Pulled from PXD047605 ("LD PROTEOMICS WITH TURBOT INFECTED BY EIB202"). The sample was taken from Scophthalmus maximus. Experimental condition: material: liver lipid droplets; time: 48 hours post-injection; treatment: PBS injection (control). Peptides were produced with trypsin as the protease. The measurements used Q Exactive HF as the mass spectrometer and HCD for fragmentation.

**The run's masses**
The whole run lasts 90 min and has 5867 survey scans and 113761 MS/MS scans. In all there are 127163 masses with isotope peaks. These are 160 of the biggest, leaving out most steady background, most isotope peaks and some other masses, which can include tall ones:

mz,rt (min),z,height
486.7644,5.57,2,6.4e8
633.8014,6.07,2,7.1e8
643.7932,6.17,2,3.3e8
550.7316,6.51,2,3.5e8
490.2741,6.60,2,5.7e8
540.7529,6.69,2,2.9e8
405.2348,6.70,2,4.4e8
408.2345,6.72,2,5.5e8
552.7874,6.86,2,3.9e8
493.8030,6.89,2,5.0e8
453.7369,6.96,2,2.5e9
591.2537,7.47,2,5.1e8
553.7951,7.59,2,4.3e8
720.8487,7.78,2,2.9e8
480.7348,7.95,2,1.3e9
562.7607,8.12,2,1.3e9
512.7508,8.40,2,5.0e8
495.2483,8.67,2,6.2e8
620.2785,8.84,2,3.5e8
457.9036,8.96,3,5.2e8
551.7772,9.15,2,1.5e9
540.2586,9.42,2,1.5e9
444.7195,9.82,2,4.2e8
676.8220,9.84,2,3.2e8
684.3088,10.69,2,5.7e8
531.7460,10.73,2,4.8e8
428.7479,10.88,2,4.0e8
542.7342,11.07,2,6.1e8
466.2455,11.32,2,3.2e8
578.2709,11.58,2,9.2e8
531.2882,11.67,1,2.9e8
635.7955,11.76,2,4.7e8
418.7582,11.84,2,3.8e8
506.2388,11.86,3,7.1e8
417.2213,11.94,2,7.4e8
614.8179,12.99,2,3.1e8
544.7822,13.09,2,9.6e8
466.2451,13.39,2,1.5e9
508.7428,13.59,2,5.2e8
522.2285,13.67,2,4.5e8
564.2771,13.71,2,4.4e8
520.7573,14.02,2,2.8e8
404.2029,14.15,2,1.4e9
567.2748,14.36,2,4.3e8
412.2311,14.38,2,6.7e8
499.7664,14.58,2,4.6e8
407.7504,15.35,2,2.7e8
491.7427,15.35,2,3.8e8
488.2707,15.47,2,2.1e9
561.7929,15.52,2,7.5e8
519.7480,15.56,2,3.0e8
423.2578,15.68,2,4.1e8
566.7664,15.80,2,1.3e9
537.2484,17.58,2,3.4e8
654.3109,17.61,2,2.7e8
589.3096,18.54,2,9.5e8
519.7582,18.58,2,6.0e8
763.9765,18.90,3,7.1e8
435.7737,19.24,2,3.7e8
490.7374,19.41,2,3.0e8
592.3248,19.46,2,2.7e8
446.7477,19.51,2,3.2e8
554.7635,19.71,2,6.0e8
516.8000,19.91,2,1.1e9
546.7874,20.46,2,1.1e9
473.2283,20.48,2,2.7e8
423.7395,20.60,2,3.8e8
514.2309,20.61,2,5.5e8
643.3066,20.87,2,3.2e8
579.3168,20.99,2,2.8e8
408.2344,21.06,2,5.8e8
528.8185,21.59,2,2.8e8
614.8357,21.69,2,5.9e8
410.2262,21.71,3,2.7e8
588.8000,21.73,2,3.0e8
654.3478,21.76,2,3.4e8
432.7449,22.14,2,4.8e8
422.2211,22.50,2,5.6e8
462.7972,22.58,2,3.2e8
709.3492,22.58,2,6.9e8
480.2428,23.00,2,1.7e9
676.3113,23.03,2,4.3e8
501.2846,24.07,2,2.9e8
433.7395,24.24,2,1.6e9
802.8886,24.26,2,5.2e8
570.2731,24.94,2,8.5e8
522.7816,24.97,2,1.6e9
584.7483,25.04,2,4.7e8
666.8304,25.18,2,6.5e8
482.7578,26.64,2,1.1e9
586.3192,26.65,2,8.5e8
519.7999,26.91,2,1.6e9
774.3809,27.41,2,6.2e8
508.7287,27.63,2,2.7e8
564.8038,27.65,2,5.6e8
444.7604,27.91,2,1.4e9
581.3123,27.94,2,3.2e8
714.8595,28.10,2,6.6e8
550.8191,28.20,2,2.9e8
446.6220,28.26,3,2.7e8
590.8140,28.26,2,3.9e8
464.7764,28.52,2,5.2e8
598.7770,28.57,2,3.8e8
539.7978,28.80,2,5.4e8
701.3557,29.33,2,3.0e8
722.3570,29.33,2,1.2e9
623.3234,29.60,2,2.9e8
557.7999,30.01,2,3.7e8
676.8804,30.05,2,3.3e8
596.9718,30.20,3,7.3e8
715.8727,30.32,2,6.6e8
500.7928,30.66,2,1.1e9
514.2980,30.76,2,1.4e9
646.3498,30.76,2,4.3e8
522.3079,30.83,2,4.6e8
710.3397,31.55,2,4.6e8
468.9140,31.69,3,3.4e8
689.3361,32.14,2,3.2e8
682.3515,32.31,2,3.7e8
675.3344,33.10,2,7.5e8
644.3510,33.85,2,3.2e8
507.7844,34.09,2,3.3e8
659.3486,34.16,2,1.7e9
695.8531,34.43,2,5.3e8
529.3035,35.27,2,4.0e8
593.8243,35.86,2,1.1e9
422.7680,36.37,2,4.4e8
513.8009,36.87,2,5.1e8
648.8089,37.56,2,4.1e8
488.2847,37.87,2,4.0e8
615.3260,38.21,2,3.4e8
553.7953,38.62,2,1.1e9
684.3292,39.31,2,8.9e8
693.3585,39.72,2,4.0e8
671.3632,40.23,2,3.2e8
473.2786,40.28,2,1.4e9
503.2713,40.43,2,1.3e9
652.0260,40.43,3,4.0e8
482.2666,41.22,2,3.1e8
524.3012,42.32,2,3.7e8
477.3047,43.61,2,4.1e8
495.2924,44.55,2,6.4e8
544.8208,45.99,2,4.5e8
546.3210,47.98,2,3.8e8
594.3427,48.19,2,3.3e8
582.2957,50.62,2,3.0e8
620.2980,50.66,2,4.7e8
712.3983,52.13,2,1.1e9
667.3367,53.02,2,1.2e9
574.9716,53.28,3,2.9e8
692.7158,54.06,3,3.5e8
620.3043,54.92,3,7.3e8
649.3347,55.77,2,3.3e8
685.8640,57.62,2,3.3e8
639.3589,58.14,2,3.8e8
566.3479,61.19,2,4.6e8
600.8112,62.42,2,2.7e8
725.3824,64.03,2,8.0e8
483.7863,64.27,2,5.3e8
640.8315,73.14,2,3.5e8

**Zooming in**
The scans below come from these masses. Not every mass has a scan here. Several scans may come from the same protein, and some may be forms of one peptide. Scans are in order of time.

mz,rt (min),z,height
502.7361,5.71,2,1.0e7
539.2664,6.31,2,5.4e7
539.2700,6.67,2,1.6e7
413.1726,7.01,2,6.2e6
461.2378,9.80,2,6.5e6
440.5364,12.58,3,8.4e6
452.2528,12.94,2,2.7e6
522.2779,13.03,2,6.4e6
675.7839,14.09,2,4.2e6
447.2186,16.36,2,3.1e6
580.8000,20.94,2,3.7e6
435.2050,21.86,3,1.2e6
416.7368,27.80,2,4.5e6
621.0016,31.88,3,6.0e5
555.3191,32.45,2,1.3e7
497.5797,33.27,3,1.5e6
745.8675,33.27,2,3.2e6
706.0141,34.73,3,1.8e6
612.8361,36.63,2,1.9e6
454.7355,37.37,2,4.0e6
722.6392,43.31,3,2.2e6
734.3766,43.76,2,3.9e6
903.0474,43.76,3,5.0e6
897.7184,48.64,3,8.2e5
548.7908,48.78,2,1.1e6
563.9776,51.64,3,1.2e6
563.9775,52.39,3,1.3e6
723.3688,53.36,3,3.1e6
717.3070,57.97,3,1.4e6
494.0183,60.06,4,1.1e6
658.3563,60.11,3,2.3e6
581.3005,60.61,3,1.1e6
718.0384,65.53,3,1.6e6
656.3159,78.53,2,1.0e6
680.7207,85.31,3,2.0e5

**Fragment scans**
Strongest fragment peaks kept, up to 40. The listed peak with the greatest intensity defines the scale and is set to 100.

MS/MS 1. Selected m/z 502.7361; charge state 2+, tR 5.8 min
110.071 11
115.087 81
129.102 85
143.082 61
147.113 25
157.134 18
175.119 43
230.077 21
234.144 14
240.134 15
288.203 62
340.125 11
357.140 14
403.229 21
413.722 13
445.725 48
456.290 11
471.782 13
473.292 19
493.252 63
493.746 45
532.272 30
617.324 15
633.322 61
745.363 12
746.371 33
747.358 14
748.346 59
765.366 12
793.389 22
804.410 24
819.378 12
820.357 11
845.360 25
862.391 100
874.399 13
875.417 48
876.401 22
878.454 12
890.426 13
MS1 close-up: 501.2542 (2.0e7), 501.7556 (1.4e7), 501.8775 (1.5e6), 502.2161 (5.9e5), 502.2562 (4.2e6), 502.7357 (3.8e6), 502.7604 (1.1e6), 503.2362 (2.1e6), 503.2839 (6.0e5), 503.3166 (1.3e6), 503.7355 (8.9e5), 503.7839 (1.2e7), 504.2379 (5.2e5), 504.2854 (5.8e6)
Best match: AANDTEDLR
Chance of being right: 99%
From: Protein kinase C and casein kinase substrate in neurons protein 3 (SMAX5B_005333, A0A2U9BB23)
Fragment matches: y(1) (175.119), y(2) (288.203), y(3) (403.229), y(4) (532.272), y(5) (633.322), y(6) (748.346), y(7) (862.391), b(2) (143.082), y(7)-NH3 (845.360), a(2) (115.087), internal ND (230.077)

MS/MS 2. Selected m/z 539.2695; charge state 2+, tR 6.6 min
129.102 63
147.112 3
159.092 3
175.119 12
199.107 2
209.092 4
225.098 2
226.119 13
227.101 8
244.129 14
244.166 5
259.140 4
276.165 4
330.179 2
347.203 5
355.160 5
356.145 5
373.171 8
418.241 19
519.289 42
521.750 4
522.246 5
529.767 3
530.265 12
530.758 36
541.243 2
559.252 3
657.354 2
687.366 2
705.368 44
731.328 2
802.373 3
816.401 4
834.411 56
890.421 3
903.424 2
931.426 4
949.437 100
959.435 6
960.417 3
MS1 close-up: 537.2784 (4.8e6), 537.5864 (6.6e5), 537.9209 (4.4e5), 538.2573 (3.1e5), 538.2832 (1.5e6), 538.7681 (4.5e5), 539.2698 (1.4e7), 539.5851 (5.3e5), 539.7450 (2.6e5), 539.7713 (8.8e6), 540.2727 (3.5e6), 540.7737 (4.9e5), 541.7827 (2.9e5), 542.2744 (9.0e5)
Best match: KDEWTAATR
Chance of being right: 99%
From: Protein kinase C and casein kinase substrate in neurons protein 3 (SMAX5B_005333, A0A2U9BB23)
Fragment matches: y(1) (175.119), y(2) (276.165), y(3) (347.203), y(4) (418.241), y(5) (519.289), y(6) (705.368), y(7) (834.411), y(8) (949.437), b(2) (244.129), b(3) (373.171), b(4) (559.252), b(7) (802.373), b(8) (903.424), y(2)-NH3 (259.140), y(3)-NH3 (330.179), y(7)-H2O (816.401), y(8)-H2O (931.426), b(2)-H2O (226.119), b(2)-NH3 (227.101), b(3)-H2O (355.160), b(3)-NH3 (356.145), b(4)-H2O (541.243), precursor-H2O++ (530.265), precursor-NH3++ (530.758), immonium W (159.092)

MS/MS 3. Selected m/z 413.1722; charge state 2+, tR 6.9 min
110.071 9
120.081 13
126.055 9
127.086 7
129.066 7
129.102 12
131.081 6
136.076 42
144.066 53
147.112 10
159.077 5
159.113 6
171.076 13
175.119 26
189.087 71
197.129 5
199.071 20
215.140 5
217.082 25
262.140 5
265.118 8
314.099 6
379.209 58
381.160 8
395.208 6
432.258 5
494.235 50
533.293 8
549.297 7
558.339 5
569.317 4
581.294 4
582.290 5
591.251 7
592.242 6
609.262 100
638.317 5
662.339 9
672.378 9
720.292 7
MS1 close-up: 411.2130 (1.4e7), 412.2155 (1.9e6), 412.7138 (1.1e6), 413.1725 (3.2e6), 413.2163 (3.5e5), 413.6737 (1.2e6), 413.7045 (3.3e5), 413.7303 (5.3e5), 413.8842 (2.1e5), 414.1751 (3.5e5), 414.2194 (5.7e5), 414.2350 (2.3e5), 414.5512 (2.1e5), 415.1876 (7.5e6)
Best match: DTDDGFR
Chance of being right: 99%
From: Protein kinase C and casein kinase substrate in neurons protein 3 (SMAX5B_005333, A0A2U9BB23)
Fragment matches: y(1) (175.119), y(3) (379.209), y(4) (494.235), y(5) (609.262), b(2) (217.082), y(5)-H2O (591.251), y(5)-NH3 (592.242), b(2)-H2O (199.071), b(3)-H2O (314.099), a(2) (189.087), immonium F (120.081)

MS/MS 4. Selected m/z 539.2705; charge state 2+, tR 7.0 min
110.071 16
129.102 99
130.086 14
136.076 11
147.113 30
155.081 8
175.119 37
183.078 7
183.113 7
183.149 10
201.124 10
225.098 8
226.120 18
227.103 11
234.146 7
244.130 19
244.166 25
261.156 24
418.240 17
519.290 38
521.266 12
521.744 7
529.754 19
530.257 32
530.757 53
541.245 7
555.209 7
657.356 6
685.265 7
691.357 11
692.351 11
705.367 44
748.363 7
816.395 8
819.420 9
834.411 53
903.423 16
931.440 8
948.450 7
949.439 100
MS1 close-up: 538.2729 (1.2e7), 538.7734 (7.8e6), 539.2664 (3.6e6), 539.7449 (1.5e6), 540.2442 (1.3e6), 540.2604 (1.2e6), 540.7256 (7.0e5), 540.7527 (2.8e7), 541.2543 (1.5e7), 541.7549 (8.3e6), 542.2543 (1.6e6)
The same precursor as scan 2 and at about the same time. The peaks in common include that scan's b(2), b(8), y(1), y(4), y(5), y(6), y(7) and y(8).
Best match: KDEWTAATR
Chance of being right: 99%
From: Protein kinase C and casein kinase substrate in neurons protein 3 (SMAX5B_005333, A0A2U9BB23)
Fragment matches: y(1) (175.119), y(4) (418.240), y(5) (519.290), y(6) (705.367), y(7) (834.411), y(8) (949.439), b(2) (244.130), b(8) (903.423), y(7)-H2O (816.395), b(2)-H2O (226.120), b(2)-NH3 (227.103), b(4)-H2O (541.245), precursor-NH3++ (530.757)

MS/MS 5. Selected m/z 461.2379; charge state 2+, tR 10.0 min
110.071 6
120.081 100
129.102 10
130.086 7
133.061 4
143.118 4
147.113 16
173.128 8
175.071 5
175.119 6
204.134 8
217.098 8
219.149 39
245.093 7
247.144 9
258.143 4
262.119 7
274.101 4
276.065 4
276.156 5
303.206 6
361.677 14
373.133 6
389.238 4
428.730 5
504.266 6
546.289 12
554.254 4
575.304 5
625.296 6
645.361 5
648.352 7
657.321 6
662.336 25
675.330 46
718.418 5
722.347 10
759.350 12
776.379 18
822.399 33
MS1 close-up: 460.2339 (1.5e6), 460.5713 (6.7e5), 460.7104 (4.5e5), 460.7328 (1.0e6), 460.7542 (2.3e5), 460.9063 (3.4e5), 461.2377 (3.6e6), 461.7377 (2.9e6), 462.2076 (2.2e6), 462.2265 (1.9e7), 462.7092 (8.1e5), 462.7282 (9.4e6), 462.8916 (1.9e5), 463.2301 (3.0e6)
Best match: VFEDQVGK
Chance of being right: 99%
From: ER membrane protein complex subunit 1 (emc1, A0A8D3AIJ1)
Fragment matches: y(1) (147.113), y(2) (204.134), y(3) (303.206), y(5) (546.289), y(6) (675.330), y(7) (822.399), b(2) (247.144), y(1)-H2O (129.102), y(1)-NH3 (130.086), y(6)-H2O (657.321), a(2) (219.149), internal EDQ (373.133), immonium F (120.081)

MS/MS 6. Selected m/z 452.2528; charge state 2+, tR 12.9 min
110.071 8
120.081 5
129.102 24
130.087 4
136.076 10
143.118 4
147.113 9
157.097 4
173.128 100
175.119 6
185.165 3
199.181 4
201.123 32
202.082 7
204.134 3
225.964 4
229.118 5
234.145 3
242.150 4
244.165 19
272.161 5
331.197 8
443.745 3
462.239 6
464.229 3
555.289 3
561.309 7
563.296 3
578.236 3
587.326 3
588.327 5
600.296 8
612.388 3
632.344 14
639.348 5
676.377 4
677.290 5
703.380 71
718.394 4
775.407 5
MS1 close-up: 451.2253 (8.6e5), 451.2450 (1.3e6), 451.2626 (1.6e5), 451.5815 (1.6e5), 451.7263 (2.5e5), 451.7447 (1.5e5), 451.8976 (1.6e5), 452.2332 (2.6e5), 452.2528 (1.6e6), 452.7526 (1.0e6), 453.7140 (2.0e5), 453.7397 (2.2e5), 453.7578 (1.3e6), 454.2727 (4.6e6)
Best match: TVAAVMSPK
Chance of being right: 99%
From: ER membrane protein complex subunit 1 (emc1, A0A8D3AIJ1)
Fragment matches: y(1) (147.113), y(2) (244.165), y(3) (331.197), y(4) (462.239), y(5) (561.309), y(6) (632.344), y(7) (703.380), b(2) (201.123), b(3) (272.161), y(1)-H2O (129.102), y(1)-NH3 (130.087), a(2) (173.128), internal VAA (242.150)

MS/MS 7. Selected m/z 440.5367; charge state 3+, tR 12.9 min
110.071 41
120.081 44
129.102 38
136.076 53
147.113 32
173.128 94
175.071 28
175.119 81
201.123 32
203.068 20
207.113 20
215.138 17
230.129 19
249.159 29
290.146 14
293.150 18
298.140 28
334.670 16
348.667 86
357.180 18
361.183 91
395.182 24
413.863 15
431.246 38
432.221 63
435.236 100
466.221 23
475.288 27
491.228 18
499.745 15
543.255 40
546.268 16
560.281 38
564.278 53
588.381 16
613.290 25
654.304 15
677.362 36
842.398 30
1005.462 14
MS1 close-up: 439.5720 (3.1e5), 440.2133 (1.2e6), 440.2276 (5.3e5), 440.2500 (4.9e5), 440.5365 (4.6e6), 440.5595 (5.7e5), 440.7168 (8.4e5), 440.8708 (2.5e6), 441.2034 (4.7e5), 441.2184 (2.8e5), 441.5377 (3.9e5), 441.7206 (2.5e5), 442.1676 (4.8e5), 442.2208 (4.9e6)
Best match: AWHAFM[Oxidation]QAADR
Chance of being right: 99%
From: Protein kinase C and casein kinase substrate in neurons protein 3 (SMAX5B_005333, A0A2U9BB23)
Fragment matches: y(1) (175.119), y(2) (290.146), y(3) (361.183), y(4) (432.221), y(5) (560.281), b(3) (395.182), b(4) (466.221), b(5) (613.290), y(5)-NH3 (543.255), b(5)-H2O++ (298.140), a(2) (230.129), immonium H (110.071), immonium F (120.081)

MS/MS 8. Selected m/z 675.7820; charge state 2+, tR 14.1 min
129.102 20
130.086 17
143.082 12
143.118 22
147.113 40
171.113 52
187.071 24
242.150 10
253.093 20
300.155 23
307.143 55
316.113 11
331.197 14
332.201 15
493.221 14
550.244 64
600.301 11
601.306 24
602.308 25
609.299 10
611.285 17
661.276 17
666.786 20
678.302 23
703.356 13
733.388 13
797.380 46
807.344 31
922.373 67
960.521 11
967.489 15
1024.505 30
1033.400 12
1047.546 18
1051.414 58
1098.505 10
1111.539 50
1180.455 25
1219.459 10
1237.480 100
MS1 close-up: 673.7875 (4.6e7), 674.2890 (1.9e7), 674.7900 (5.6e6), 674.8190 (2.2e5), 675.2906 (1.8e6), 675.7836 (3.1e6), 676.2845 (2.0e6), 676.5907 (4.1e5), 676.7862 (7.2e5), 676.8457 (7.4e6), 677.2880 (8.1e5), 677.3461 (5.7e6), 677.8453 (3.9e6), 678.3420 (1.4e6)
Best match: LGEEDEQGWC[Carbamidomethyl]K
Chance of being right: 90%
From: Protein kinase C and casein kinase substrate in neurons protein 3 (SMAX5B_005333, A0A2U9BB23)
Fragment matches: y(1) (147.113), y(2) (307.143), y(3) (493.221), y(4) (550.244), y(5) (678.302), y(6) (807.344), y(7) (922.373), y(8) (1051.414), y(9) (1180.455), y(10) (1237.480), b(2) (171.113), b(3) (300.155), y(1)-H2O (129.102), y(1)-NH3 (130.086), y(5)-NH3 (661.276), y(8)-H2O (1033.400), y(10)-H2O (1219.459), a(2) (143.118), precursor-H2O++ (666.786), internal GE (187.071), internal GEE (316.113)

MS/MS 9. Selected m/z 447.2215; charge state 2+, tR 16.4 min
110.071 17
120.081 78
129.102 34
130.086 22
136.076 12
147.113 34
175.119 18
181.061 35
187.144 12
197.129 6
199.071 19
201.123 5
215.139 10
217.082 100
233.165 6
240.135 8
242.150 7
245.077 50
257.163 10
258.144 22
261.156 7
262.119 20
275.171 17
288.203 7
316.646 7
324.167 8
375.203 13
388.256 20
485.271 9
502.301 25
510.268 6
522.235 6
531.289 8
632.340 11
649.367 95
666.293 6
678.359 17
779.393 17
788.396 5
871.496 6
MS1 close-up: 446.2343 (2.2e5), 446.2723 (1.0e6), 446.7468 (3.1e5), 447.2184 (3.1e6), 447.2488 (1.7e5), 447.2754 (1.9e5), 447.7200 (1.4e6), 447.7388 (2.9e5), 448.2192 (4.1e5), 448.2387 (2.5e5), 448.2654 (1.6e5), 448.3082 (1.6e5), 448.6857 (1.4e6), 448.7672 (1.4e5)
Best match: DEFNLQK
Chance of being right: 90%
From: ER membrane protein complex subunit 1 (emc1, A0A8D3AIJ1)
Fragment matches: y(1) (147.113), y(2) (275.171), y(3) (388.256), y(4) (502.301), y(5) (649.367), b(2) (245.077), y(1)-H2O (129.102), y(1)-NH3 (130.086), y(2)-H2O (257.163), y(2)-NH3 (258.144), y(4)-NH3 (485.271), y(5)-NH3 (632.340), a(2) (217.082), internal LQ (242.150), internal FN (262.119), internal FNL (375.203), immonium F (120.081)

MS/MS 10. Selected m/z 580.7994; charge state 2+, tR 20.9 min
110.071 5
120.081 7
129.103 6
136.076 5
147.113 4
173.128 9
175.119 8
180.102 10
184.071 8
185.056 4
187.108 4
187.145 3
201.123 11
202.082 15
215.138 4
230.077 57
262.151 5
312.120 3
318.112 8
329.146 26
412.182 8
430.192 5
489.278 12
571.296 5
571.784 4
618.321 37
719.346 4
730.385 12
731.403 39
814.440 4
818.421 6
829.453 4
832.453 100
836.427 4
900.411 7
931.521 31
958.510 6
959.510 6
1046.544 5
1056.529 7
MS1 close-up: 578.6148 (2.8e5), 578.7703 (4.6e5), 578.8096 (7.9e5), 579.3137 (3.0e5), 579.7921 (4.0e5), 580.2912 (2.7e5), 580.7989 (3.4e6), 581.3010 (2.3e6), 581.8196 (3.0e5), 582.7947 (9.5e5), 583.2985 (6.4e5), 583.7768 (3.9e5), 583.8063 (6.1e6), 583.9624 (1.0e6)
Best match: NDVTIENLSR
Chance of being right: 99%
From: ER membrane protein complex subunit 1 (emc1, A0A8D3AIJ1)
Fragment matches: y(1) (175.119), y(2) (262.151), y(4) (489.278), y(5) (618.321), y(6) (731.403), y(7) (832.453), y(8) (931.521), y(9) (1046.544), b(2) (230.077), b(3) (329.146), b(4) (430.192), y(7)-H2O (814.440), b(3)-NH3 (312.120), b(4)-H2O (412.182), a(2) (202.082), internal VT-CO (173.128), internal TI-CO (187.145), internal VT (201.123), internal TI (215.138)

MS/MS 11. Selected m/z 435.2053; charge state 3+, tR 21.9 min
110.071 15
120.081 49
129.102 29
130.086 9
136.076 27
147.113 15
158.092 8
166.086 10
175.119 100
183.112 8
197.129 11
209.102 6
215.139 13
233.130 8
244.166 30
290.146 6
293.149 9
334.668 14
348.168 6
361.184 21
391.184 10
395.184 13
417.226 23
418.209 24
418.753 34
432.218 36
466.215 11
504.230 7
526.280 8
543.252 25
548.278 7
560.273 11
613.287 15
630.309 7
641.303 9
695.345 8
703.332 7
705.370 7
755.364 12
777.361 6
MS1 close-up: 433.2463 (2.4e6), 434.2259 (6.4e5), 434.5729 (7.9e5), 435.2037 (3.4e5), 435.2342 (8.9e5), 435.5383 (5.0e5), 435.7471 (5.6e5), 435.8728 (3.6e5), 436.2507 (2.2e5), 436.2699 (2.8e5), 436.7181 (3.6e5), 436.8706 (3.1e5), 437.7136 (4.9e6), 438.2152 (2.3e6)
Against scan 7, the neutral mass is about 15.99 Da lighter. Recurring here: that scan's b(3), b(4), b(5), y(1), y(2), y(3), y(4) and y(5).
Best match: AWHAFMQAADR
Chance of being right: 99%
From: Protein kinase C and casein kinase substrate in neurons protein 3 (SMAX5B_005333, A0A2U9BB23)
Fragment matches: y(1) (175.119), y(2) (290.146), y(3) (361.184), y(4) (432.218), y(5) (560.273), b(3) (395.184), b(4) (466.215), b(5) (613.287), y(1)-NH3 (158.092), y(5)-NH3 (543.252), internal HA (209.102), immonium H (110.071), immonium F (120.081)

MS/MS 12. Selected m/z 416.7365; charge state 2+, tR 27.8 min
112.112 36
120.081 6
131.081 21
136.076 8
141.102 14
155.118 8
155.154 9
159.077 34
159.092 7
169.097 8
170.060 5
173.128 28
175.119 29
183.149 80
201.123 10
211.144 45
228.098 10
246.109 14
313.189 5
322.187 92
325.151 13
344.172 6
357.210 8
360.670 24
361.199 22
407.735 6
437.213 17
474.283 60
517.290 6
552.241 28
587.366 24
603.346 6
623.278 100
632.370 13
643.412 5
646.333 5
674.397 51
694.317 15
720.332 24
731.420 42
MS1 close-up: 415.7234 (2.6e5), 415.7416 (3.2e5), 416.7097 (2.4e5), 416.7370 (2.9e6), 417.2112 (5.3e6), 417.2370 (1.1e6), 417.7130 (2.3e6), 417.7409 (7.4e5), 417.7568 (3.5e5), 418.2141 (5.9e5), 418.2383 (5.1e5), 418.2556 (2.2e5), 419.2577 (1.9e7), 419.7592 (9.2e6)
Best match: TGSILWR
Chance of being right: 99%
From: ER membrane protein complex subunit 1 (emc1, A0A8D3AIJ1)
Fragment matches: y(1) (175.119), y(2) (361.199), y(3) (474.283), y(4) (587.366), y(5) (674.397), y(6) (731.420), b(2) (159.077), b(3) (246.109), y(2)-NH3 (344.172), y(6)-H2O++ (357.210), b(3)-H2O (228.098), a(2) (131.081), precursor-H2O++ (407.735), immonium W (159.092)

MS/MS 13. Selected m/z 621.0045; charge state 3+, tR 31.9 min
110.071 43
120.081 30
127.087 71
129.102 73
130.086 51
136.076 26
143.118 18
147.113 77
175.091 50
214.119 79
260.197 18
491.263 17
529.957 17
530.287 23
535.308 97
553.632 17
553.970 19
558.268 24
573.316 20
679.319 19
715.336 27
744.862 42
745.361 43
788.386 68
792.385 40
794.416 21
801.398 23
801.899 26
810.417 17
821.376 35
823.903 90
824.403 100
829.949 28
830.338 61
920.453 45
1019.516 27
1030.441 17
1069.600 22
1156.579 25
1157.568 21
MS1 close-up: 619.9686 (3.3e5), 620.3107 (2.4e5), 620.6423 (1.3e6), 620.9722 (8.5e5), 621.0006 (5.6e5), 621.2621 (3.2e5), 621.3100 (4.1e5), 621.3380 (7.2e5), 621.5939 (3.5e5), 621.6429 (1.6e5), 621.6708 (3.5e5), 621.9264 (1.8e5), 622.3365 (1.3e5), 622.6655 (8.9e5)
Best match: TTAHFPHPPQC[Carbamidomethyl]TLLIK
Chance of being right: 90%
From: ER membrane protein complex subunit 1 (emc1, A0A8D3AIJ1)
Fragment matches: y(1) (147.113), y(2) (260.197), y(9) (1069.600), y(9)++ (535.308), y(13)++ (794.416), y(13)+++ (529.957), y(14)++ (829.949), y(14)+++ (553.632), b(5) (558.268), b(7) (792.385), b(13)++ (744.862), b(14)++ (801.398), y(1)-H2O (129.102), y(1)-NH3 (130.086), b(12)-H2O++ (679.319), immonium H (110.071), immonium F (120.081), y(13)+++ M+1 (530.287), y(14)+++ M+1 (553.970), b(13)++ M+1 (745.361), b(14)++ M+1 (801.899)
Likely co-fragmented peptide: GGVASGFQHVVTNDMNVK (3+, m/z 620.64): b(3) (214.119), y(4) (491.263), y(8) (920.453), y(9) (1019.516), y(10) (1156.579)

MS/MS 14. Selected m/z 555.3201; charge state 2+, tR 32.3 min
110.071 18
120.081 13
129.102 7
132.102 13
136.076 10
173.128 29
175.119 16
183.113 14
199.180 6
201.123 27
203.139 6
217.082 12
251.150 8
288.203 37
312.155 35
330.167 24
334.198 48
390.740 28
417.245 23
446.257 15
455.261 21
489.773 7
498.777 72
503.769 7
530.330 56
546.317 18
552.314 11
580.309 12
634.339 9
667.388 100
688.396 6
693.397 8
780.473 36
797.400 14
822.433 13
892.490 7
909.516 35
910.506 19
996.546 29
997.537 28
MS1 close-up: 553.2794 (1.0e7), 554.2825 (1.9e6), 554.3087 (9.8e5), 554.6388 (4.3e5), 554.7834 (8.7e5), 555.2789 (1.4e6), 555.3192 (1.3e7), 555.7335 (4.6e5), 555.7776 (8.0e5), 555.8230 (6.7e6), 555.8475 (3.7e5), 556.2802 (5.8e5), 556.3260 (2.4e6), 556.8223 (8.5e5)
Best match: LSELHLELR
Chance of being right: 99%
From: Protein kinase C and casein kinase substrate in neurons protein 3 (SMAX5B_005333, A0A2U9BB23)
Fragment matches: y(1) (175.119), y(2) (288.203), y(3) (417.245), y(4) (530.330), y(5) (667.388), y(5)++ (334.198), y(6) (780.473), y(6)++ (390.740), y(7) (909.516), y(7)++ (455.261), y(8) (996.546), y(8)++ (498.777), b(2) (201.123), b(3) (330.167), b(5) (580.309), b(6) (693.397), b(7) (822.433), y(7)-NH3 (892.490), y(7)-H2O++ (446.257), y(8)-H2O++ (489.773), b(2)-H2O (183.113), b(3)-H2O (312.155), a(2) (173.128), a(5) (552.314), precursor-H2O++ (546.317), internal SE (217.082), internal LH (251.150), immonium H (110.071)

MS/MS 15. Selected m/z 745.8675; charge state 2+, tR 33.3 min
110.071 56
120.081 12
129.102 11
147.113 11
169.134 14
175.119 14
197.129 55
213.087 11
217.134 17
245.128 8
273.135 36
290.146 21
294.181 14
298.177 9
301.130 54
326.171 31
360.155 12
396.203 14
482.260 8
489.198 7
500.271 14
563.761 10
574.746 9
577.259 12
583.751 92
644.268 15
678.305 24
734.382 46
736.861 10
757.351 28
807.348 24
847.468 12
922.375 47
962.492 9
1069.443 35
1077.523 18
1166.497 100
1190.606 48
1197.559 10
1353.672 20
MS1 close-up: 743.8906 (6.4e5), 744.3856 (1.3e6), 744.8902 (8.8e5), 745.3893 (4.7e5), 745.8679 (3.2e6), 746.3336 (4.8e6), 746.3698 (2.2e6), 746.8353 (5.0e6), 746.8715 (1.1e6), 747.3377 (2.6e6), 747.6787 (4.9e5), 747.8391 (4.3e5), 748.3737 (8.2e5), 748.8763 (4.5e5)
Best match: HYLDDIPSNAAFK
Chance of being right: 99%
From: ER membrane protein complex subunit 1 (emc1, A0A8D3AIJ1)
Fragment matches: y(1) (147.113), y(2) (294.181), y(7) (734.382), y(8) (847.468), y(9) (962.492), y(10) (1077.523), y(11) (1190.606), y(12) (1353.672), b(2) (301.130), b(5) (644.268), b(6) (757.351), b(10)++ (563.761), b(11) (1197.559), y(1)-H2O (129.102), b(3)-H2O (396.203), a(2) (273.135), precursor-H2O++ (736.861), internal IPS (298.177), internal DIP (326.171), immonium H (110.071), immonium F (120.081)

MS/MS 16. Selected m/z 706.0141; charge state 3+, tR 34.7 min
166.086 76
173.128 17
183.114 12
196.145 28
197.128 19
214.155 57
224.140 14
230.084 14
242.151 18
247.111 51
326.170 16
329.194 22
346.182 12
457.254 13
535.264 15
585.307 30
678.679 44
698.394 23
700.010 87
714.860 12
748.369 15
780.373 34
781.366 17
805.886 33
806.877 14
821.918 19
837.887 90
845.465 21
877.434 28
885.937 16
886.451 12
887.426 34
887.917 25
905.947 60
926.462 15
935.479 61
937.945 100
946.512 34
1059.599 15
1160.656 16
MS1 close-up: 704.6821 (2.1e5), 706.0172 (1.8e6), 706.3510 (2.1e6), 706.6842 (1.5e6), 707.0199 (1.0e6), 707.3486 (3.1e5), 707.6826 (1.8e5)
Best match: VM[Oxidation]VQTEDHTLTFIQQPGR
Chance of being right: 90%
From: ER membrane protein complex subunit 1 (emc1, A0A8D3AIJ1)
Fragment matches: y(3) (329.194), y(4) (457.254), y(5) (585.307), y(6) (698.394), y(7) (845.465), y(8) (946.512), y(9) (1059.599), y(10) (1160.656), y(14)++ (821.918), y(15)++ (885.937), y(16)++ (935.479), b(2) (247.111), b(3) (346.182), y(15)-NH3++ (877.434), y(16)-H2O++ (926.462), b(2)-CH4SO (183.114), precursor-H2O+++ (700.010)

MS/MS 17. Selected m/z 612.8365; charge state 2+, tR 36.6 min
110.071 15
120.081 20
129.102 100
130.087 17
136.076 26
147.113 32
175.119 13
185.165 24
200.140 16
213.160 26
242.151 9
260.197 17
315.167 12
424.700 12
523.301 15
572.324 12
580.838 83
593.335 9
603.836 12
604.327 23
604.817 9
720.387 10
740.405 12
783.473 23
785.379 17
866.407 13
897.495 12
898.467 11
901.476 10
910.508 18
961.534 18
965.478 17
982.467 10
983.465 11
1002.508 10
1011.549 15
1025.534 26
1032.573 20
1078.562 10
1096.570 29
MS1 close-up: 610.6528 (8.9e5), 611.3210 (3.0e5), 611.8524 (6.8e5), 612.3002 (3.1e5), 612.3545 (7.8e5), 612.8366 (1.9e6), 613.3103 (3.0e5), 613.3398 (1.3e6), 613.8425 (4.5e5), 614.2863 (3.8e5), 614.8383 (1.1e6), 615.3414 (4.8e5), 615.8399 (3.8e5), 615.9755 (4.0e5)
Best match: KADGLFSM[Oxidation]VLK
Chance of being right: 99%
From: ER membrane protein complex subunit 1 (emc1, A0A8D3AIJ1)
Fragment matches: y(1) (147.113), y(2) (260.197), y(5) (593.335), y(6) (740.405), y(8) (910.508), y(9) (1025.534), y(10) (1096.570), b(2) (200.140), b(3) (315.167), b(8) (866.407), b(9) (965.478), b(10) (1078.562), y(1)-H2O (129.102), y(1)-NH3 (130.087), y(9)-CH4SO (961.534), y(10)-CH4SO (1032.573), b(8)-H2O++ (424.700), b(9)-CH4SO (901.476), precursor-CH4SO++ (580.838), precursor-H2O++ (603.836), precursor-NH3++ (604.327), immonium F (120.081)

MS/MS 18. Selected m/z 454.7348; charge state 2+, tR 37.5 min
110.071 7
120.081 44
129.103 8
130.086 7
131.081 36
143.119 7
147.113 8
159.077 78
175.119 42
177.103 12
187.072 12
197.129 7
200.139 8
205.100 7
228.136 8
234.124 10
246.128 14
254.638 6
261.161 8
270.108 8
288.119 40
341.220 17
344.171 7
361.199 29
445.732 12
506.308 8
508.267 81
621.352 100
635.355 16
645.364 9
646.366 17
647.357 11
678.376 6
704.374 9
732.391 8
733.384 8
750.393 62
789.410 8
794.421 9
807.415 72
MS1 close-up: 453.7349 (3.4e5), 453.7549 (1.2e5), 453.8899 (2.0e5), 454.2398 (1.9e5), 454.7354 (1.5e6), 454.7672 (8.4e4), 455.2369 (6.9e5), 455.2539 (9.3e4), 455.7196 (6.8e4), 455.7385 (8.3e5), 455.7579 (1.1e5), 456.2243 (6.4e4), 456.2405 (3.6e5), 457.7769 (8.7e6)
Best match: TGELFWR
Chance of being right: 99%
From: ER membrane protein complex subunit 1 (emc1, A0A8D3AIJ1)
Fragment matches: y(1) (175.119), y(2) (361.199), y(3) (508.267), y(4) (621.352), y(5) (750.393), y(6) (807.415), b(2) (159.077), b(3) (288.119), y(2)-NH3 (344.171), y(6)-H2O (789.410), b(3)-H2O (270.108), a(2) (131.081), precursor-H2O++ (445.732), internal GE (187.072), internal LF (261.161), immonium F (120.081)

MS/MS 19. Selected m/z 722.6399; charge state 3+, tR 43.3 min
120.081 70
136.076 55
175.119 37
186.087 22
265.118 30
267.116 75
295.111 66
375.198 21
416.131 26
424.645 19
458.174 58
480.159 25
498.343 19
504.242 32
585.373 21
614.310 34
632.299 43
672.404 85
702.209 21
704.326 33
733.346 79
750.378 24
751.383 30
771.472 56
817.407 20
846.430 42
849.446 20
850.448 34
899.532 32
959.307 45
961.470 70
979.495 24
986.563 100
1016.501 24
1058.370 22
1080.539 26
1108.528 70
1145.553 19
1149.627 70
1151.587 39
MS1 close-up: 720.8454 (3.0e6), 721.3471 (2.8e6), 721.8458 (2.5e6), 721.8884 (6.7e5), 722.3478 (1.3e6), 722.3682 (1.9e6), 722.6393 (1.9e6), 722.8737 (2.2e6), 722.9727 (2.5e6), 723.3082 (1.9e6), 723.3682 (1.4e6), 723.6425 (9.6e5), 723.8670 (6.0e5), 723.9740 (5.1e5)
Best match: YM[Oxidation]EDM[Oxidation]EQVFDLTQEAER
Chance of being right: 99%
From: Protein kinase C and casein kinase substrate in neurons protein 3 (SMAX5B_005333, A0A2U9BB23)
Fragment matches: y(1) (175.119), y(3) (375.198), y(4) (504.242), y(5) (632.299), y(6) (733.346), y(7) (846.430), y(9) (1108.528), b(5) (702.209), b(7) (959.307), b(8) (1058.370), immonium F (120.081), immonium Y (136.076)

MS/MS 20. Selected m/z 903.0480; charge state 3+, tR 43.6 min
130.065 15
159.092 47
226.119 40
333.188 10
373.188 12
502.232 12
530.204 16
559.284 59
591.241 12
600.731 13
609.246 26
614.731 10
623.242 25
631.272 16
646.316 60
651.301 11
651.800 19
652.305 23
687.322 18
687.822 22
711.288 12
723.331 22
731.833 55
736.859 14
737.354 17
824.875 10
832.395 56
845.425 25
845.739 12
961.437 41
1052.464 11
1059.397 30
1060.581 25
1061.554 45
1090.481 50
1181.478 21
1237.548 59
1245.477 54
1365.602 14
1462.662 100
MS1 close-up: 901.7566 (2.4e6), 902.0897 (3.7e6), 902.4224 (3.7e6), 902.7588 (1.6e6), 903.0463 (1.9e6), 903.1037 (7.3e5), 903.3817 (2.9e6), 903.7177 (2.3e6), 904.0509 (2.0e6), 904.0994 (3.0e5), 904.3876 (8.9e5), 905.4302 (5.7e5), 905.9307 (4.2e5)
Best match: NTHGPGM[Oxidation]SM[Oxidation]NWPQFEEWSPEASR
Chance of being right: 99%
From: Protein kinase C and casein kinase substrate in neurons protein 3 (SMAX5B_005333, A0A2U9BB23)
Fragment matches: y(3) (333.188), y(5) (559.284), y(6) (646.316), y(7) (832.395), y(8) (961.437), y(9) (1090.481), y(10) (1237.548), y(11) (1365.602), y(12) (1462.662), y(12)++ (731.833), y(13)++ (824.875), b(7) (711.288), b(10) (1059.397), b(10)++ (530.204), b(11) (1245.477), b(11)++ (623.242), b(11)-CH4SO (1181.478), b(11)-NH3++ (614.731), internal PQ (226.119), internal PQF (373.188), internal PQFE (502.232), internal PQFEE (631.272), immonium W (159.092)

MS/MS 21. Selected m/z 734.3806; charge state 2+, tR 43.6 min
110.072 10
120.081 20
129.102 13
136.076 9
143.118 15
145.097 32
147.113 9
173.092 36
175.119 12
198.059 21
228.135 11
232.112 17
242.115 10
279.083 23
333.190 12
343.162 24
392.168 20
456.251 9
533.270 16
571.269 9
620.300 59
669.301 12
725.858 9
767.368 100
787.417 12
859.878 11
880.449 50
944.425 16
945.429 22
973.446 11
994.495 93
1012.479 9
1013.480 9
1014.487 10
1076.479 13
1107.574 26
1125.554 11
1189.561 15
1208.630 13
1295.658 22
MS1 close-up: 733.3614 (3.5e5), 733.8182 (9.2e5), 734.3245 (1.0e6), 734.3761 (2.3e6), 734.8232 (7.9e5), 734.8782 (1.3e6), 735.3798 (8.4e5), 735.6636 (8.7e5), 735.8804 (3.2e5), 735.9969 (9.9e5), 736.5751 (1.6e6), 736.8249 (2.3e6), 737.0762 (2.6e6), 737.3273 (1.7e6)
Best match: TASTLNLFSAETGR
Chance of being right: 90%
From: ER membrane protein complex subunit 1 (emc1, A0A8D3AIJ1)
Fragment matches: y(1) (175.119), y(3) (333.190), y(5) (533.270), y(6) (620.300), y(7) (767.368), y(8) (880.449), y(9) (994.495), y(10) (1107.574), y(11) (1208.630), y(12) (1295.658), b(2) (173.092), b(3)-H2O (242.115), b(4)-H2O (343.162), b(5)-H2O (456.251), b(6)-NH3 (571.269), a(2) (145.097), precursor-NH3++ (725.858), internal LN (228.135), immonium F (120.081)

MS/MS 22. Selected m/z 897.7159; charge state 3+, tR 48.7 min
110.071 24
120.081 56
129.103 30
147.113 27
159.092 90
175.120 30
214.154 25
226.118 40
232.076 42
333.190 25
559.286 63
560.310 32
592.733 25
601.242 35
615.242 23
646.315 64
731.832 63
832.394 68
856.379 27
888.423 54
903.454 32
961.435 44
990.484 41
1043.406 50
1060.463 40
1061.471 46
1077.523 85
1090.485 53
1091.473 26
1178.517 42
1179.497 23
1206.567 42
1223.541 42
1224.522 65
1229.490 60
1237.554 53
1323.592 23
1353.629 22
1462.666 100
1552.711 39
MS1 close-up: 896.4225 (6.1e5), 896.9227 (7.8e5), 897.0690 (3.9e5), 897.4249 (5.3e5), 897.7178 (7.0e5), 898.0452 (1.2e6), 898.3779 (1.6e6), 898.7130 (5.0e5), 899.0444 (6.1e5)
Against scan 20, this peptide measures about 16.00 Da lighter. Recurring here: scan 20's y(5), y(6), y(7), y(8), y(9), y(10), y(12) and y(12)++. Shifted by that mass, divided by the ion's charge: that scan's b(10) to 1043.406, b(11) to 1229.490, b(11)++ to 615.242.
Best match: NTHGPGM[Oxidation]SMNWPQFEEWSPEASR
Chance of being right: 55%
Lower-ranked matches: NTHGPGMSM[Oxidation]NWPQFEEWSPEASR [35%]
From: Protein kinase C and casein kinase substrate in neurons protein 3 (SMAX5B_005333, A0A2U9BB23)
Fragment matches (first sequence): y(1) (175.120), y(3) (333.190), y(5) (559.286), y(6) (646.315), y(7) (832.394), y(8) (961.435), y(9) (1090.485), y(10) (1237.554), y(12) (1462.666), y(12)++ (731.832), b(10) (1043.406), b(11) (1229.490), b(11)++ (615.242), internal PQ (226.118), immonium H (110.071), immonium F (120.081), immonium W (159.092)

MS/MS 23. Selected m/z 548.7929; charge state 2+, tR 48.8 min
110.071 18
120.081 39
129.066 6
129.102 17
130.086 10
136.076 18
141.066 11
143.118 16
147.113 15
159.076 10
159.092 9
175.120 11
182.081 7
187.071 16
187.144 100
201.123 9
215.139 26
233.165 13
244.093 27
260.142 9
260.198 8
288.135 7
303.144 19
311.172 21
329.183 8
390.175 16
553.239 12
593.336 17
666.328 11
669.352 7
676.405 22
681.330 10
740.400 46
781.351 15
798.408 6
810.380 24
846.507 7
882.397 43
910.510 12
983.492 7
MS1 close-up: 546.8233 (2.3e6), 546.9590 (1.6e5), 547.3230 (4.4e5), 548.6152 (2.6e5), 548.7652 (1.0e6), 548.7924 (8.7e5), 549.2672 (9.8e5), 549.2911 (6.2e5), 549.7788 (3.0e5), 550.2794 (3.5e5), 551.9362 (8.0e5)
Against scan 17, the neutral mass is about 128.09 Da lighter. Recurring here: scan 17's y(1), y(2), y(5), y(6) and y(8).
Best match: ADGLFSM[Oxidation]VLK
Chance of being right: 90%
From: ER membrane protein complex subunit 1 (emc1, A0A8D3AIJ1)
Fragment matches: y(1) (147.113), y(2) (260.198), y(5) (593.336), y(6) (740.400), y(8) (910.510), b(2) (187.071), b(3) (244.093), y(1)-H2O (129.102), y(1)-NH3 (130.086), y(6)-CH4SO (676.405), y(8)-CH4SO (846.507), a(2) (159.076), immonium F (120.081)

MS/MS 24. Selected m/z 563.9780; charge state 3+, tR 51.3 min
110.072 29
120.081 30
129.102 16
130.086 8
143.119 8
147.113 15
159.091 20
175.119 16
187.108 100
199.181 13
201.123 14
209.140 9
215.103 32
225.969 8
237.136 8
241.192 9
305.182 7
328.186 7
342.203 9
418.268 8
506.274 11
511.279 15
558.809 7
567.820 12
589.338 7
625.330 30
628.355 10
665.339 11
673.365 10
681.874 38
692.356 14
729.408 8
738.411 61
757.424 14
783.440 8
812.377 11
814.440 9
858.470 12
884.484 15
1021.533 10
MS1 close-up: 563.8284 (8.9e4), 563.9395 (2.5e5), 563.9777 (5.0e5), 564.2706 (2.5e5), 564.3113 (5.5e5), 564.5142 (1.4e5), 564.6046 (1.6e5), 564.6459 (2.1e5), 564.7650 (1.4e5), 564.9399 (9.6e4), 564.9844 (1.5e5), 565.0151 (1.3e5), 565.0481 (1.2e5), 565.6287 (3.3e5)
Best match: DVLLDIHTHLDLSAK
Chance of being right: 99%
From: Protein kinase C and casein kinase substrate in neurons protein 3 (SMAX5B_005333, A0A2U9BB23)
Fragment matches: y(1) (147.113), y(3) (305.182), y(4) (418.268), y(7) (783.440), y(8) (884.484), y(9) (1021.533), y(9)++ (511.279), y(10)++ (567.820), y(11)++ (625.330), y(12)++ (681.874), y(13)++ (738.411), b(2) (215.103), b(3) (328.186), y(1)-H2O (129.102), y(1)-NH3 (130.086), y(2)-NH3 (201.123), y(6)-H2O (628.355), y(10)-H2O++ (558.809), y(12)-NH3++ (673.365), y(13)-H2O++ (729.408), a(2) (187.108), internal LLD (342.203), immonium H (110.072)

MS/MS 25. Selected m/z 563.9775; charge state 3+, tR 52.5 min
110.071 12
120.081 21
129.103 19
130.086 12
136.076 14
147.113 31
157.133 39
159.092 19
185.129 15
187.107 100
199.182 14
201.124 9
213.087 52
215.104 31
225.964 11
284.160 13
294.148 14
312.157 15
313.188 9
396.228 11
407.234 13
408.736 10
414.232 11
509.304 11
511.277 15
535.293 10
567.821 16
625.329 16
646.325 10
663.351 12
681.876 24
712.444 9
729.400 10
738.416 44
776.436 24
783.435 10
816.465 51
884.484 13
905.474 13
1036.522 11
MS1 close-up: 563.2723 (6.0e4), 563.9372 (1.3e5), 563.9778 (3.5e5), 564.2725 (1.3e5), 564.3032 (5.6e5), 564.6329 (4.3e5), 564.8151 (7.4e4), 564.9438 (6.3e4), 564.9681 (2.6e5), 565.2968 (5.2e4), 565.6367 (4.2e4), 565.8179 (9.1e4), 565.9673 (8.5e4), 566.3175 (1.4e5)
The same precursor as scan 24. Shared peaks include scan 24's y(1), y(7), y(8), y(9)++, y(10)++, y(11)++, y(12)++ and y(13)++.
Best match: DVLLDIHTHLDLSAK
Chance of being right: 99%
From: Protein kinase C and casein kinase substrate in neurons protein 3 (SMAX5B_005333, A0A2U9BB23)
Fragment matches: y(1) (147.113), y(7) (783.435), y(8) (884.484), y(9)++ (511.277), y(10)++ (567.821), y(11)++ (625.329), y(12)++ (681.876), y(13)++ (738.416), b(2) (215.104), y(1)-H2O (129.103), y(1)-NH3 (130.086), y(2)-NH3 (201.124), y(13)-H2O++ (729.400), a(2) (187.107), immonium H (110.071)

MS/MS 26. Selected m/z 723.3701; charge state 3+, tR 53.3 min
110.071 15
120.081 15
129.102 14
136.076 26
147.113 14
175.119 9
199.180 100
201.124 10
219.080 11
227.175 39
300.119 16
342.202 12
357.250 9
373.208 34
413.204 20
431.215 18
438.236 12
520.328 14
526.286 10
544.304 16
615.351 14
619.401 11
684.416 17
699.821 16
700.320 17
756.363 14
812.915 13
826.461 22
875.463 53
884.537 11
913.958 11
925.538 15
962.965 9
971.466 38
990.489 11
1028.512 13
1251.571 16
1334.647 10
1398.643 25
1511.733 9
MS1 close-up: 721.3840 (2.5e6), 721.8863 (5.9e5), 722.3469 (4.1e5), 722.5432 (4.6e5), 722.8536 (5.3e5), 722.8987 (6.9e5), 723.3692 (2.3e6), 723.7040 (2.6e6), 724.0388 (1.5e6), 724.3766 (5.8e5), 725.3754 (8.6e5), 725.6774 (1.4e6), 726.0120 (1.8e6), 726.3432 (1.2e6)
Best match: LLDTTLIFNM[Oxidation]DPYGGKPEK
Chance of being right: 99%
From: ER membrane protein complex subunit 1 (emc1, A0A8D3AIJ1)
Fragment matches: y(1) (147.113), y(3) (373.208), y(6) (615.351), y(8) (875.463), y(8)++ (438.236), y(9) (990.489), y(11) (1251.571), y(12) (1398.643), y(12)++ (699.821), y(13) (1511.733), y(13)++ (756.363), y(14)++ (812.915), y(16)++ (913.958), y(17)++ (971.466), b(2) (227.175), b(3) (342.202), b(5) (544.304), y(1)-H2O (129.102), y(12)-CH4SO (1334.647), b(5)-H2O (526.286), a(2) (199.180), internal LDTT (431.215), immonium F (120.081), immonium Y (136.076), y(12)++ M+1 (700.320)

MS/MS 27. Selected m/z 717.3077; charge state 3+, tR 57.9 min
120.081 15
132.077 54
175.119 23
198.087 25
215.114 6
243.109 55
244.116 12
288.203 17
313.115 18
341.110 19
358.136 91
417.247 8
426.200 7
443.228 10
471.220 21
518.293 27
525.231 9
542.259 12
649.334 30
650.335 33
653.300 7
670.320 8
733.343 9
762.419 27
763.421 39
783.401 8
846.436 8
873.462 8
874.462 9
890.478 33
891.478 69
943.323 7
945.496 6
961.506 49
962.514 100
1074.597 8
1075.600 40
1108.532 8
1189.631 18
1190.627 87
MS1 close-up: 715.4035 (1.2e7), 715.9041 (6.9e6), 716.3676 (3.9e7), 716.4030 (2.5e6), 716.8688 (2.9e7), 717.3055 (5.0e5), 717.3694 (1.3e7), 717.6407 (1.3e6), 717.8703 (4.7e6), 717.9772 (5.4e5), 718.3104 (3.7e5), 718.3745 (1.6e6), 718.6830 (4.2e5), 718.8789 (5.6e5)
Relative to scan 19, the neutral mass is about 16.00 Da lighter. The peaks in common include that scan's y(1), y(6), y(7) and y(9). Moved by the same mass: that scan's b(7) to 943.323.
Best match: YM[Oxidation]EDMEQVFDLTQEAER
Chance of being right: 50%
Lower-ranked matches: YMEDM[Oxidation]EQVFDLTQEAER [35%]
From: Protein kinase C and casein kinase substrate in neurons protein 3 (SMAX5B_005333, A0A2U9BB23)
Fragment matches (first sequence): y(1) (175.119), y(6) (733.343), y(7) (846.436), y(9) (1108.532), b(7) (943.323), y(4)-NH3++ (244.116), immonium F (120.081)

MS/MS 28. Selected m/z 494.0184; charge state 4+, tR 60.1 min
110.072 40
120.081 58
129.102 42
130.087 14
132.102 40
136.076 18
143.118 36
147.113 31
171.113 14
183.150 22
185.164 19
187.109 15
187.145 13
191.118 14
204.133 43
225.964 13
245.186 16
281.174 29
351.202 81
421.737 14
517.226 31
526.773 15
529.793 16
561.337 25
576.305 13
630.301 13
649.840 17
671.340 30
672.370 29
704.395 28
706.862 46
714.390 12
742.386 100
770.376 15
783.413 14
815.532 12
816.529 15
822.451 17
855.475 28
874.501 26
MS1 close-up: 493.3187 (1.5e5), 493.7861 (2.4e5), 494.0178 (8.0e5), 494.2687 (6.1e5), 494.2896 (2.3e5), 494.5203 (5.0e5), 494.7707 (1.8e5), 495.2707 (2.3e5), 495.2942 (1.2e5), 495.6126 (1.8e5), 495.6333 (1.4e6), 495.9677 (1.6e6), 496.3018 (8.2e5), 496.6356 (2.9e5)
Best match: DKDTGLATLHVFNPIFGK
Chance of being right: 99%
From: ER membrane protein complex subunit 1 (emc1, A0A8D3AIJ1)
Fragment matches: y(1) (147.113), y(2) (204.133), y(3) (351.202), y(5) (561.337), y(5)++ (281.174), y(7) (822.451), y(9)++ (529.793), y(12)++ (672.370), b(5) (517.226), b(6) (630.301), b(10)++ (526.773), b(11)++ (576.305), b(12)++ (649.840), b(13)++ (706.862), y(1)-H2O (129.102), y(1)-NH3 (130.087), y(2)-NH3 (187.109), internal GL-CO (143.118), internal GL (171.113), immonium H (110.072), immonium F (120.081)

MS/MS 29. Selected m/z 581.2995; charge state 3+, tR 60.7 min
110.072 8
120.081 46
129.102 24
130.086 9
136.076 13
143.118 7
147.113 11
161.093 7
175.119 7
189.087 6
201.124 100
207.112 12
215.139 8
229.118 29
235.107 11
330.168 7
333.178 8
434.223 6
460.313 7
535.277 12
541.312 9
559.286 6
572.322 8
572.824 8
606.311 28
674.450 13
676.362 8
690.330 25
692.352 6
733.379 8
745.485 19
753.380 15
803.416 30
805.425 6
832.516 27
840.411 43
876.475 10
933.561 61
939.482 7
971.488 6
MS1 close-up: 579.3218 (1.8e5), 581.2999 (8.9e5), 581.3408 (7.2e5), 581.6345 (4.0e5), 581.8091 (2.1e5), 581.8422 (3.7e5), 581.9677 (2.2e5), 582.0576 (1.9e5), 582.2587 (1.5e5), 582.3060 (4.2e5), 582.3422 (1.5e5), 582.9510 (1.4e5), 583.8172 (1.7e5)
Best match: DFKPAMLVSFATTGEK
Chance of being right: 99%
From: ER membrane protein complex subunit 1 (emc1, A0A8D3AIJ1)
Fragment matches: y(1) (147.113), y(3) (333.178), y(4) (434.223), y(5) (535.277), y(6) (606.311), y(7) (753.380), y(8) (840.411), y(9) (939.482), b(5) (559.286), b(6) (690.330), b(7) (803.416), y(1)-H2O (129.102), y(1)-NH3 (130.086), y(15)-NH3++ (805.425), a(2) (235.107), immonium F (120.081)
Likely co-fragmented peptide: DITSATLSILK (2+, m/z 581.34): b(2) (229.118), b(3) (330.168), y(4) (460.313), y(6) (674.450), y(7) (745.485), y(8) (832.516), y(9) (933.561)

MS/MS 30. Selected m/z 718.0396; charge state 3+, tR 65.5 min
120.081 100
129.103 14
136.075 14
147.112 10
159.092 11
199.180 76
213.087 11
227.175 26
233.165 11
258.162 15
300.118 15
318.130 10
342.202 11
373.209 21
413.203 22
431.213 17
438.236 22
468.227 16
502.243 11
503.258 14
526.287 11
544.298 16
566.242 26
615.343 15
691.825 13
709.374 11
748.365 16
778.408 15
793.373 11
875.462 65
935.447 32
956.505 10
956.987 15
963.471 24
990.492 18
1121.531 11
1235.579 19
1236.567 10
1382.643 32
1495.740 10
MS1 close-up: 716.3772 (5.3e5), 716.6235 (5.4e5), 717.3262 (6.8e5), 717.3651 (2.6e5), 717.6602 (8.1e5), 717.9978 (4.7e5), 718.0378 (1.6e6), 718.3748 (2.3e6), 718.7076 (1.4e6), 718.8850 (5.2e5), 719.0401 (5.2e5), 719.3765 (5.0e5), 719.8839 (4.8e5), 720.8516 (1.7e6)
Compared with scan 26, this peptide measures about 15.99 Da lighter. The peaks in common include scan 26's b(3), b(5), y(1), y(3), y(6), y(8), y(8)++ and y(9). Shifted by that mass, divided by the ion's charge: that scan's y(11) to 1235.579, y(12) to 1382.643, y(12)++ to 691.825, y(13) to 1495.740, y(13)++ to 748.365.
Best match: LLDTTLIFNMDPYGGKPEK
Chance of being right: 99%
From: ER membrane protein complex subunit 1 (emc1, A0A8D3AIJ1)
Fragment matches: y(1) (147.112), y(3) (373.209), y(6) (615.343), y(7) (778.408), y(8) (875.462), y(8)++ (438.236), y(9) (990.492), y(10) (1121.531), y(11) (1235.579), y(12) (1382.643), y(12)++ (691.825), y(13) (1495.740), y(13)++ (748.365), y(17)++ (963.471), b(2) (227.175), b(3) (342.202), b(5) (544.298), y(1)-H2O (129.103), b(5)-H2O (526.287), a(2) (199.180), internal DP (213.087), internal DTT-H2O (300.118), internal DTT (318.130), internal LDTT (431.213), internal PYGGK (503.258), immonium F (120.081), immonium Y (136.075)

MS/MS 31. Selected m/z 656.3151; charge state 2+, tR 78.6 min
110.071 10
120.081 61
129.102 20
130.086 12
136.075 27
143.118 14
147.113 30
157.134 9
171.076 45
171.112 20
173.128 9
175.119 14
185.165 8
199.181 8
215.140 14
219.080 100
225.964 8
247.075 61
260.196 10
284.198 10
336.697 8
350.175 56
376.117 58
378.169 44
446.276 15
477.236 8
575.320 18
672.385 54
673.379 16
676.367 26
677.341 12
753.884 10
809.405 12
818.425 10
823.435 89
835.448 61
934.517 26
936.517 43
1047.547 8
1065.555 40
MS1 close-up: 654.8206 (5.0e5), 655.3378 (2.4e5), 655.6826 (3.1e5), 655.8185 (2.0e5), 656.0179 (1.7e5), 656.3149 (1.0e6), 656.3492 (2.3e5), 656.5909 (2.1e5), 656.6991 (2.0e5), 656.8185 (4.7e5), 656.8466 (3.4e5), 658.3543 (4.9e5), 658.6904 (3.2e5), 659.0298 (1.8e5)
Best match: DMEIFTEWLK
Chance of being right: 99%
From: Barrier-to-autointegration factor-like protein (F2P81_020657, A0A6A4RYH5)
Fragment matches: y(1) (147.113), y(2) (260.196), y(3) (446.276), y(4) (575.320), y(5) (676.367), y(6) (823.435), y(7) (936.517), y(8) (1065.555), b(2) (247.075), b(3) (376.117), y(1)-H2O (129.102), y(1)-NH3 (130.086), y(8)-H2O (1047.547), a(2) (219.080), internal FTE (378.169), immonium F (120.081)

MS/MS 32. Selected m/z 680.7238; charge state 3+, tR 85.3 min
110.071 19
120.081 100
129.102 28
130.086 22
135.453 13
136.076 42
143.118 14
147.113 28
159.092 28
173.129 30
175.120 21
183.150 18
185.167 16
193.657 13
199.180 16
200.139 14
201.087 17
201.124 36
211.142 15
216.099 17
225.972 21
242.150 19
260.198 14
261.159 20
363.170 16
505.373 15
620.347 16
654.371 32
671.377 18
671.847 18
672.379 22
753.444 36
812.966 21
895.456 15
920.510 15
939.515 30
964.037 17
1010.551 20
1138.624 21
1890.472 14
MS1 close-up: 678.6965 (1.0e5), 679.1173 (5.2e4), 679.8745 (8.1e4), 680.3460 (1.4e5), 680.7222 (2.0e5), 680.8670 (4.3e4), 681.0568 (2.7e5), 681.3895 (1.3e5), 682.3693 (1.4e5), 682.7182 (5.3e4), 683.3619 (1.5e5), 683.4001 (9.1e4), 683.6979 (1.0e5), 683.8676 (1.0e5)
Best match: LSSQFILLQAWVAHLWK
Chance of being right: 90%
From: ER membrane protein complex subunit 1 (emc1, A0A8D3AIJ1)
Fragment matches: y(1) (147.113), y(5) (654.371), y(6) (753.444), y(7) (939.515), y(8) (1010.551), y(9) (1138.624), y(13)++ (812.966), y(15)++ (920.510), y(16)++ (964.037), b(2) (201.124), y(1)-H2O (129.102), y(1)-NH3 (130.086), a(2) (173.129), internal SQ (216.099), internal LQ (242.150), internal FI (261.159), immonium H (110.071), immonium F (120.081), immonium W (159.092)

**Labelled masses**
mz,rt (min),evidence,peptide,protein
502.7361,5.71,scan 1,AANDTEDLR,Protein kinase C and casein kinase substrate in neurons protein 3 (A0A2U9BB23)
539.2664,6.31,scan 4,KDEWTAATR,Protein kinase C and casein kinase substrate in neurons protein 3 (A0A2U9BB23)
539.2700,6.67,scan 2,KDEWTAATR,Protein kinase C and casein kinase substrate in neurons protein 3 (A0A2U9BB23)
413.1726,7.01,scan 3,DTDDGFR,Protein kinase C and casein kinase substrate in neurons protein 3 (A0A2U9BB23)
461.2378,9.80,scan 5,VFEDQVGK,emc1
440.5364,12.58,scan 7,AWHAFM[Oxidation]QAADR,Protein kinase C and casein kinase substrate in neurons protein 3 (A0A2U9BB23)
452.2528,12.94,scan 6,TVAAVMSPK,emc1
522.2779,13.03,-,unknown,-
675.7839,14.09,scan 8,LGEEDEQGWC[Carbamidomethyl]K,Protein kinase C and casein kinase substrate in neurons protein 3 (A0A2U9BB23)
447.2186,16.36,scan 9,DEFNLQK,emc1
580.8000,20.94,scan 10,NDVTIENLSR,emc1
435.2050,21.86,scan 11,AWHAFMQAADR,Protein kinase C and casein kinase substrate in neurons protein 3 (A0A2U9BB23)
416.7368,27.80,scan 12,TGSILWR,emc1
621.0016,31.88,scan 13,TTAHFPHPPQC[Carbamidomethyl]TLLIK,emc1
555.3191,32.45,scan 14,LSELHLELR,Protein kinase C and casein kinase substrate in neurons protein 3 (A0A2U9BB23)
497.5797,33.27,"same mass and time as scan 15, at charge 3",HYLDDIPSNAAFK,emc1
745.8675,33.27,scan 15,HYLDDIPSNAAFK,emc1
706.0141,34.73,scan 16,VM[Oxidation]VQTEDHTLTFIQQPGR,emc1
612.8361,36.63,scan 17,KADGLFSM[Oxidation]VLK,emc1
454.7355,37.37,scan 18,TGELFWR,emc1
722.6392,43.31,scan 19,YM[Oxidation]EDM[Oxidation]EQVFDLTQEAER,Protein kinase C and casein kinase substrate in neurons protein 3 (A0A2U9BB23)
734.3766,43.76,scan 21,TASTLNLFSAETGR,emc1
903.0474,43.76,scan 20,NTHGPGM[Oxidation]SM[Oxidation]NWPQFEEWSPEASR,Protein kinase C and casein kinase substrate in neurons protein 3 (A0A2U9BB23)
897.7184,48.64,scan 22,NTHGPGM[Oxidation]SMNWPQFEEWSPEASR (site uncertain),Protein kinase C and casein kinase substrate in neurons protein 3 (A0A2U9BB23)
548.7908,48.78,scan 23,ADGLFSM[Oxidation]VLK,emc1
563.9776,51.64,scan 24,DVLLDIHTHLDLSAK,Protein kinase C and casein kinase substrate in neurons protein 3 (A0A2U9BB23)
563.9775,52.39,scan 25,DVLLDIHTHLDLSAK,Protein kinase C and casein kinase substrate in neurons protein 3 (A0A2U9BB23)
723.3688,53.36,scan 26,LLDTTLIFNM[Oxidation]DPYGGKPEK,emc1
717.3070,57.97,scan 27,YM[Oxidation]EDMEQVFDLTQEAER (site uncertain),Protein kinase C and casein kinase substrate in neurons protein 3 (A0A2U9BB23)
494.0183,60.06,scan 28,DKDTGLATLHVFNPIFGK,emc1
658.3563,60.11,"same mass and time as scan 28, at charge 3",DKDTGLATLHVFNPIFGK,emc1
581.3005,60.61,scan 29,DFKPAMLVSFATTGEK,emc1
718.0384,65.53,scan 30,LLDTTLIFNMDPYGGKPEK,emc1
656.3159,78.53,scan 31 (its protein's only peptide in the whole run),DMEIFTEWLK,Barrier-to-autointegration factor-like protein (A0A6A4RYH5) (rests on one peptide)
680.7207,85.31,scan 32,LSSQFILLQAWVAHLWK,emc1

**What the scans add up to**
- Scans 1, 2, 3, 4, 7, 8, 11, 14, 19, 20, 22, 24, 25 and 27: 9 peptides of Protein kinase C and casein kinase substrate in neurons protein 3 (SMAX5B_005333, A0A2U9BB23). These scans cover residues 143-162, 194-200, 225-233, 283-299, 307-321, 337-345, 349-371 and 478-488 of its 509 residues.
- Scans 5, 6, 9, 10, 12, 13, 15, 16, 17, 18, 21, 23, 26, 28, 29, 30 and 32: 16 peptides of ER membrane protein complex subunit 1 (emc1, A0A8D3AIJ1). These scans cover residues 27-34, 76-82, 321-345, 348-361, 363-381, 398-415, 451-461, 463-479, 493-509, 527-546 and 552-585 of its 968 residues.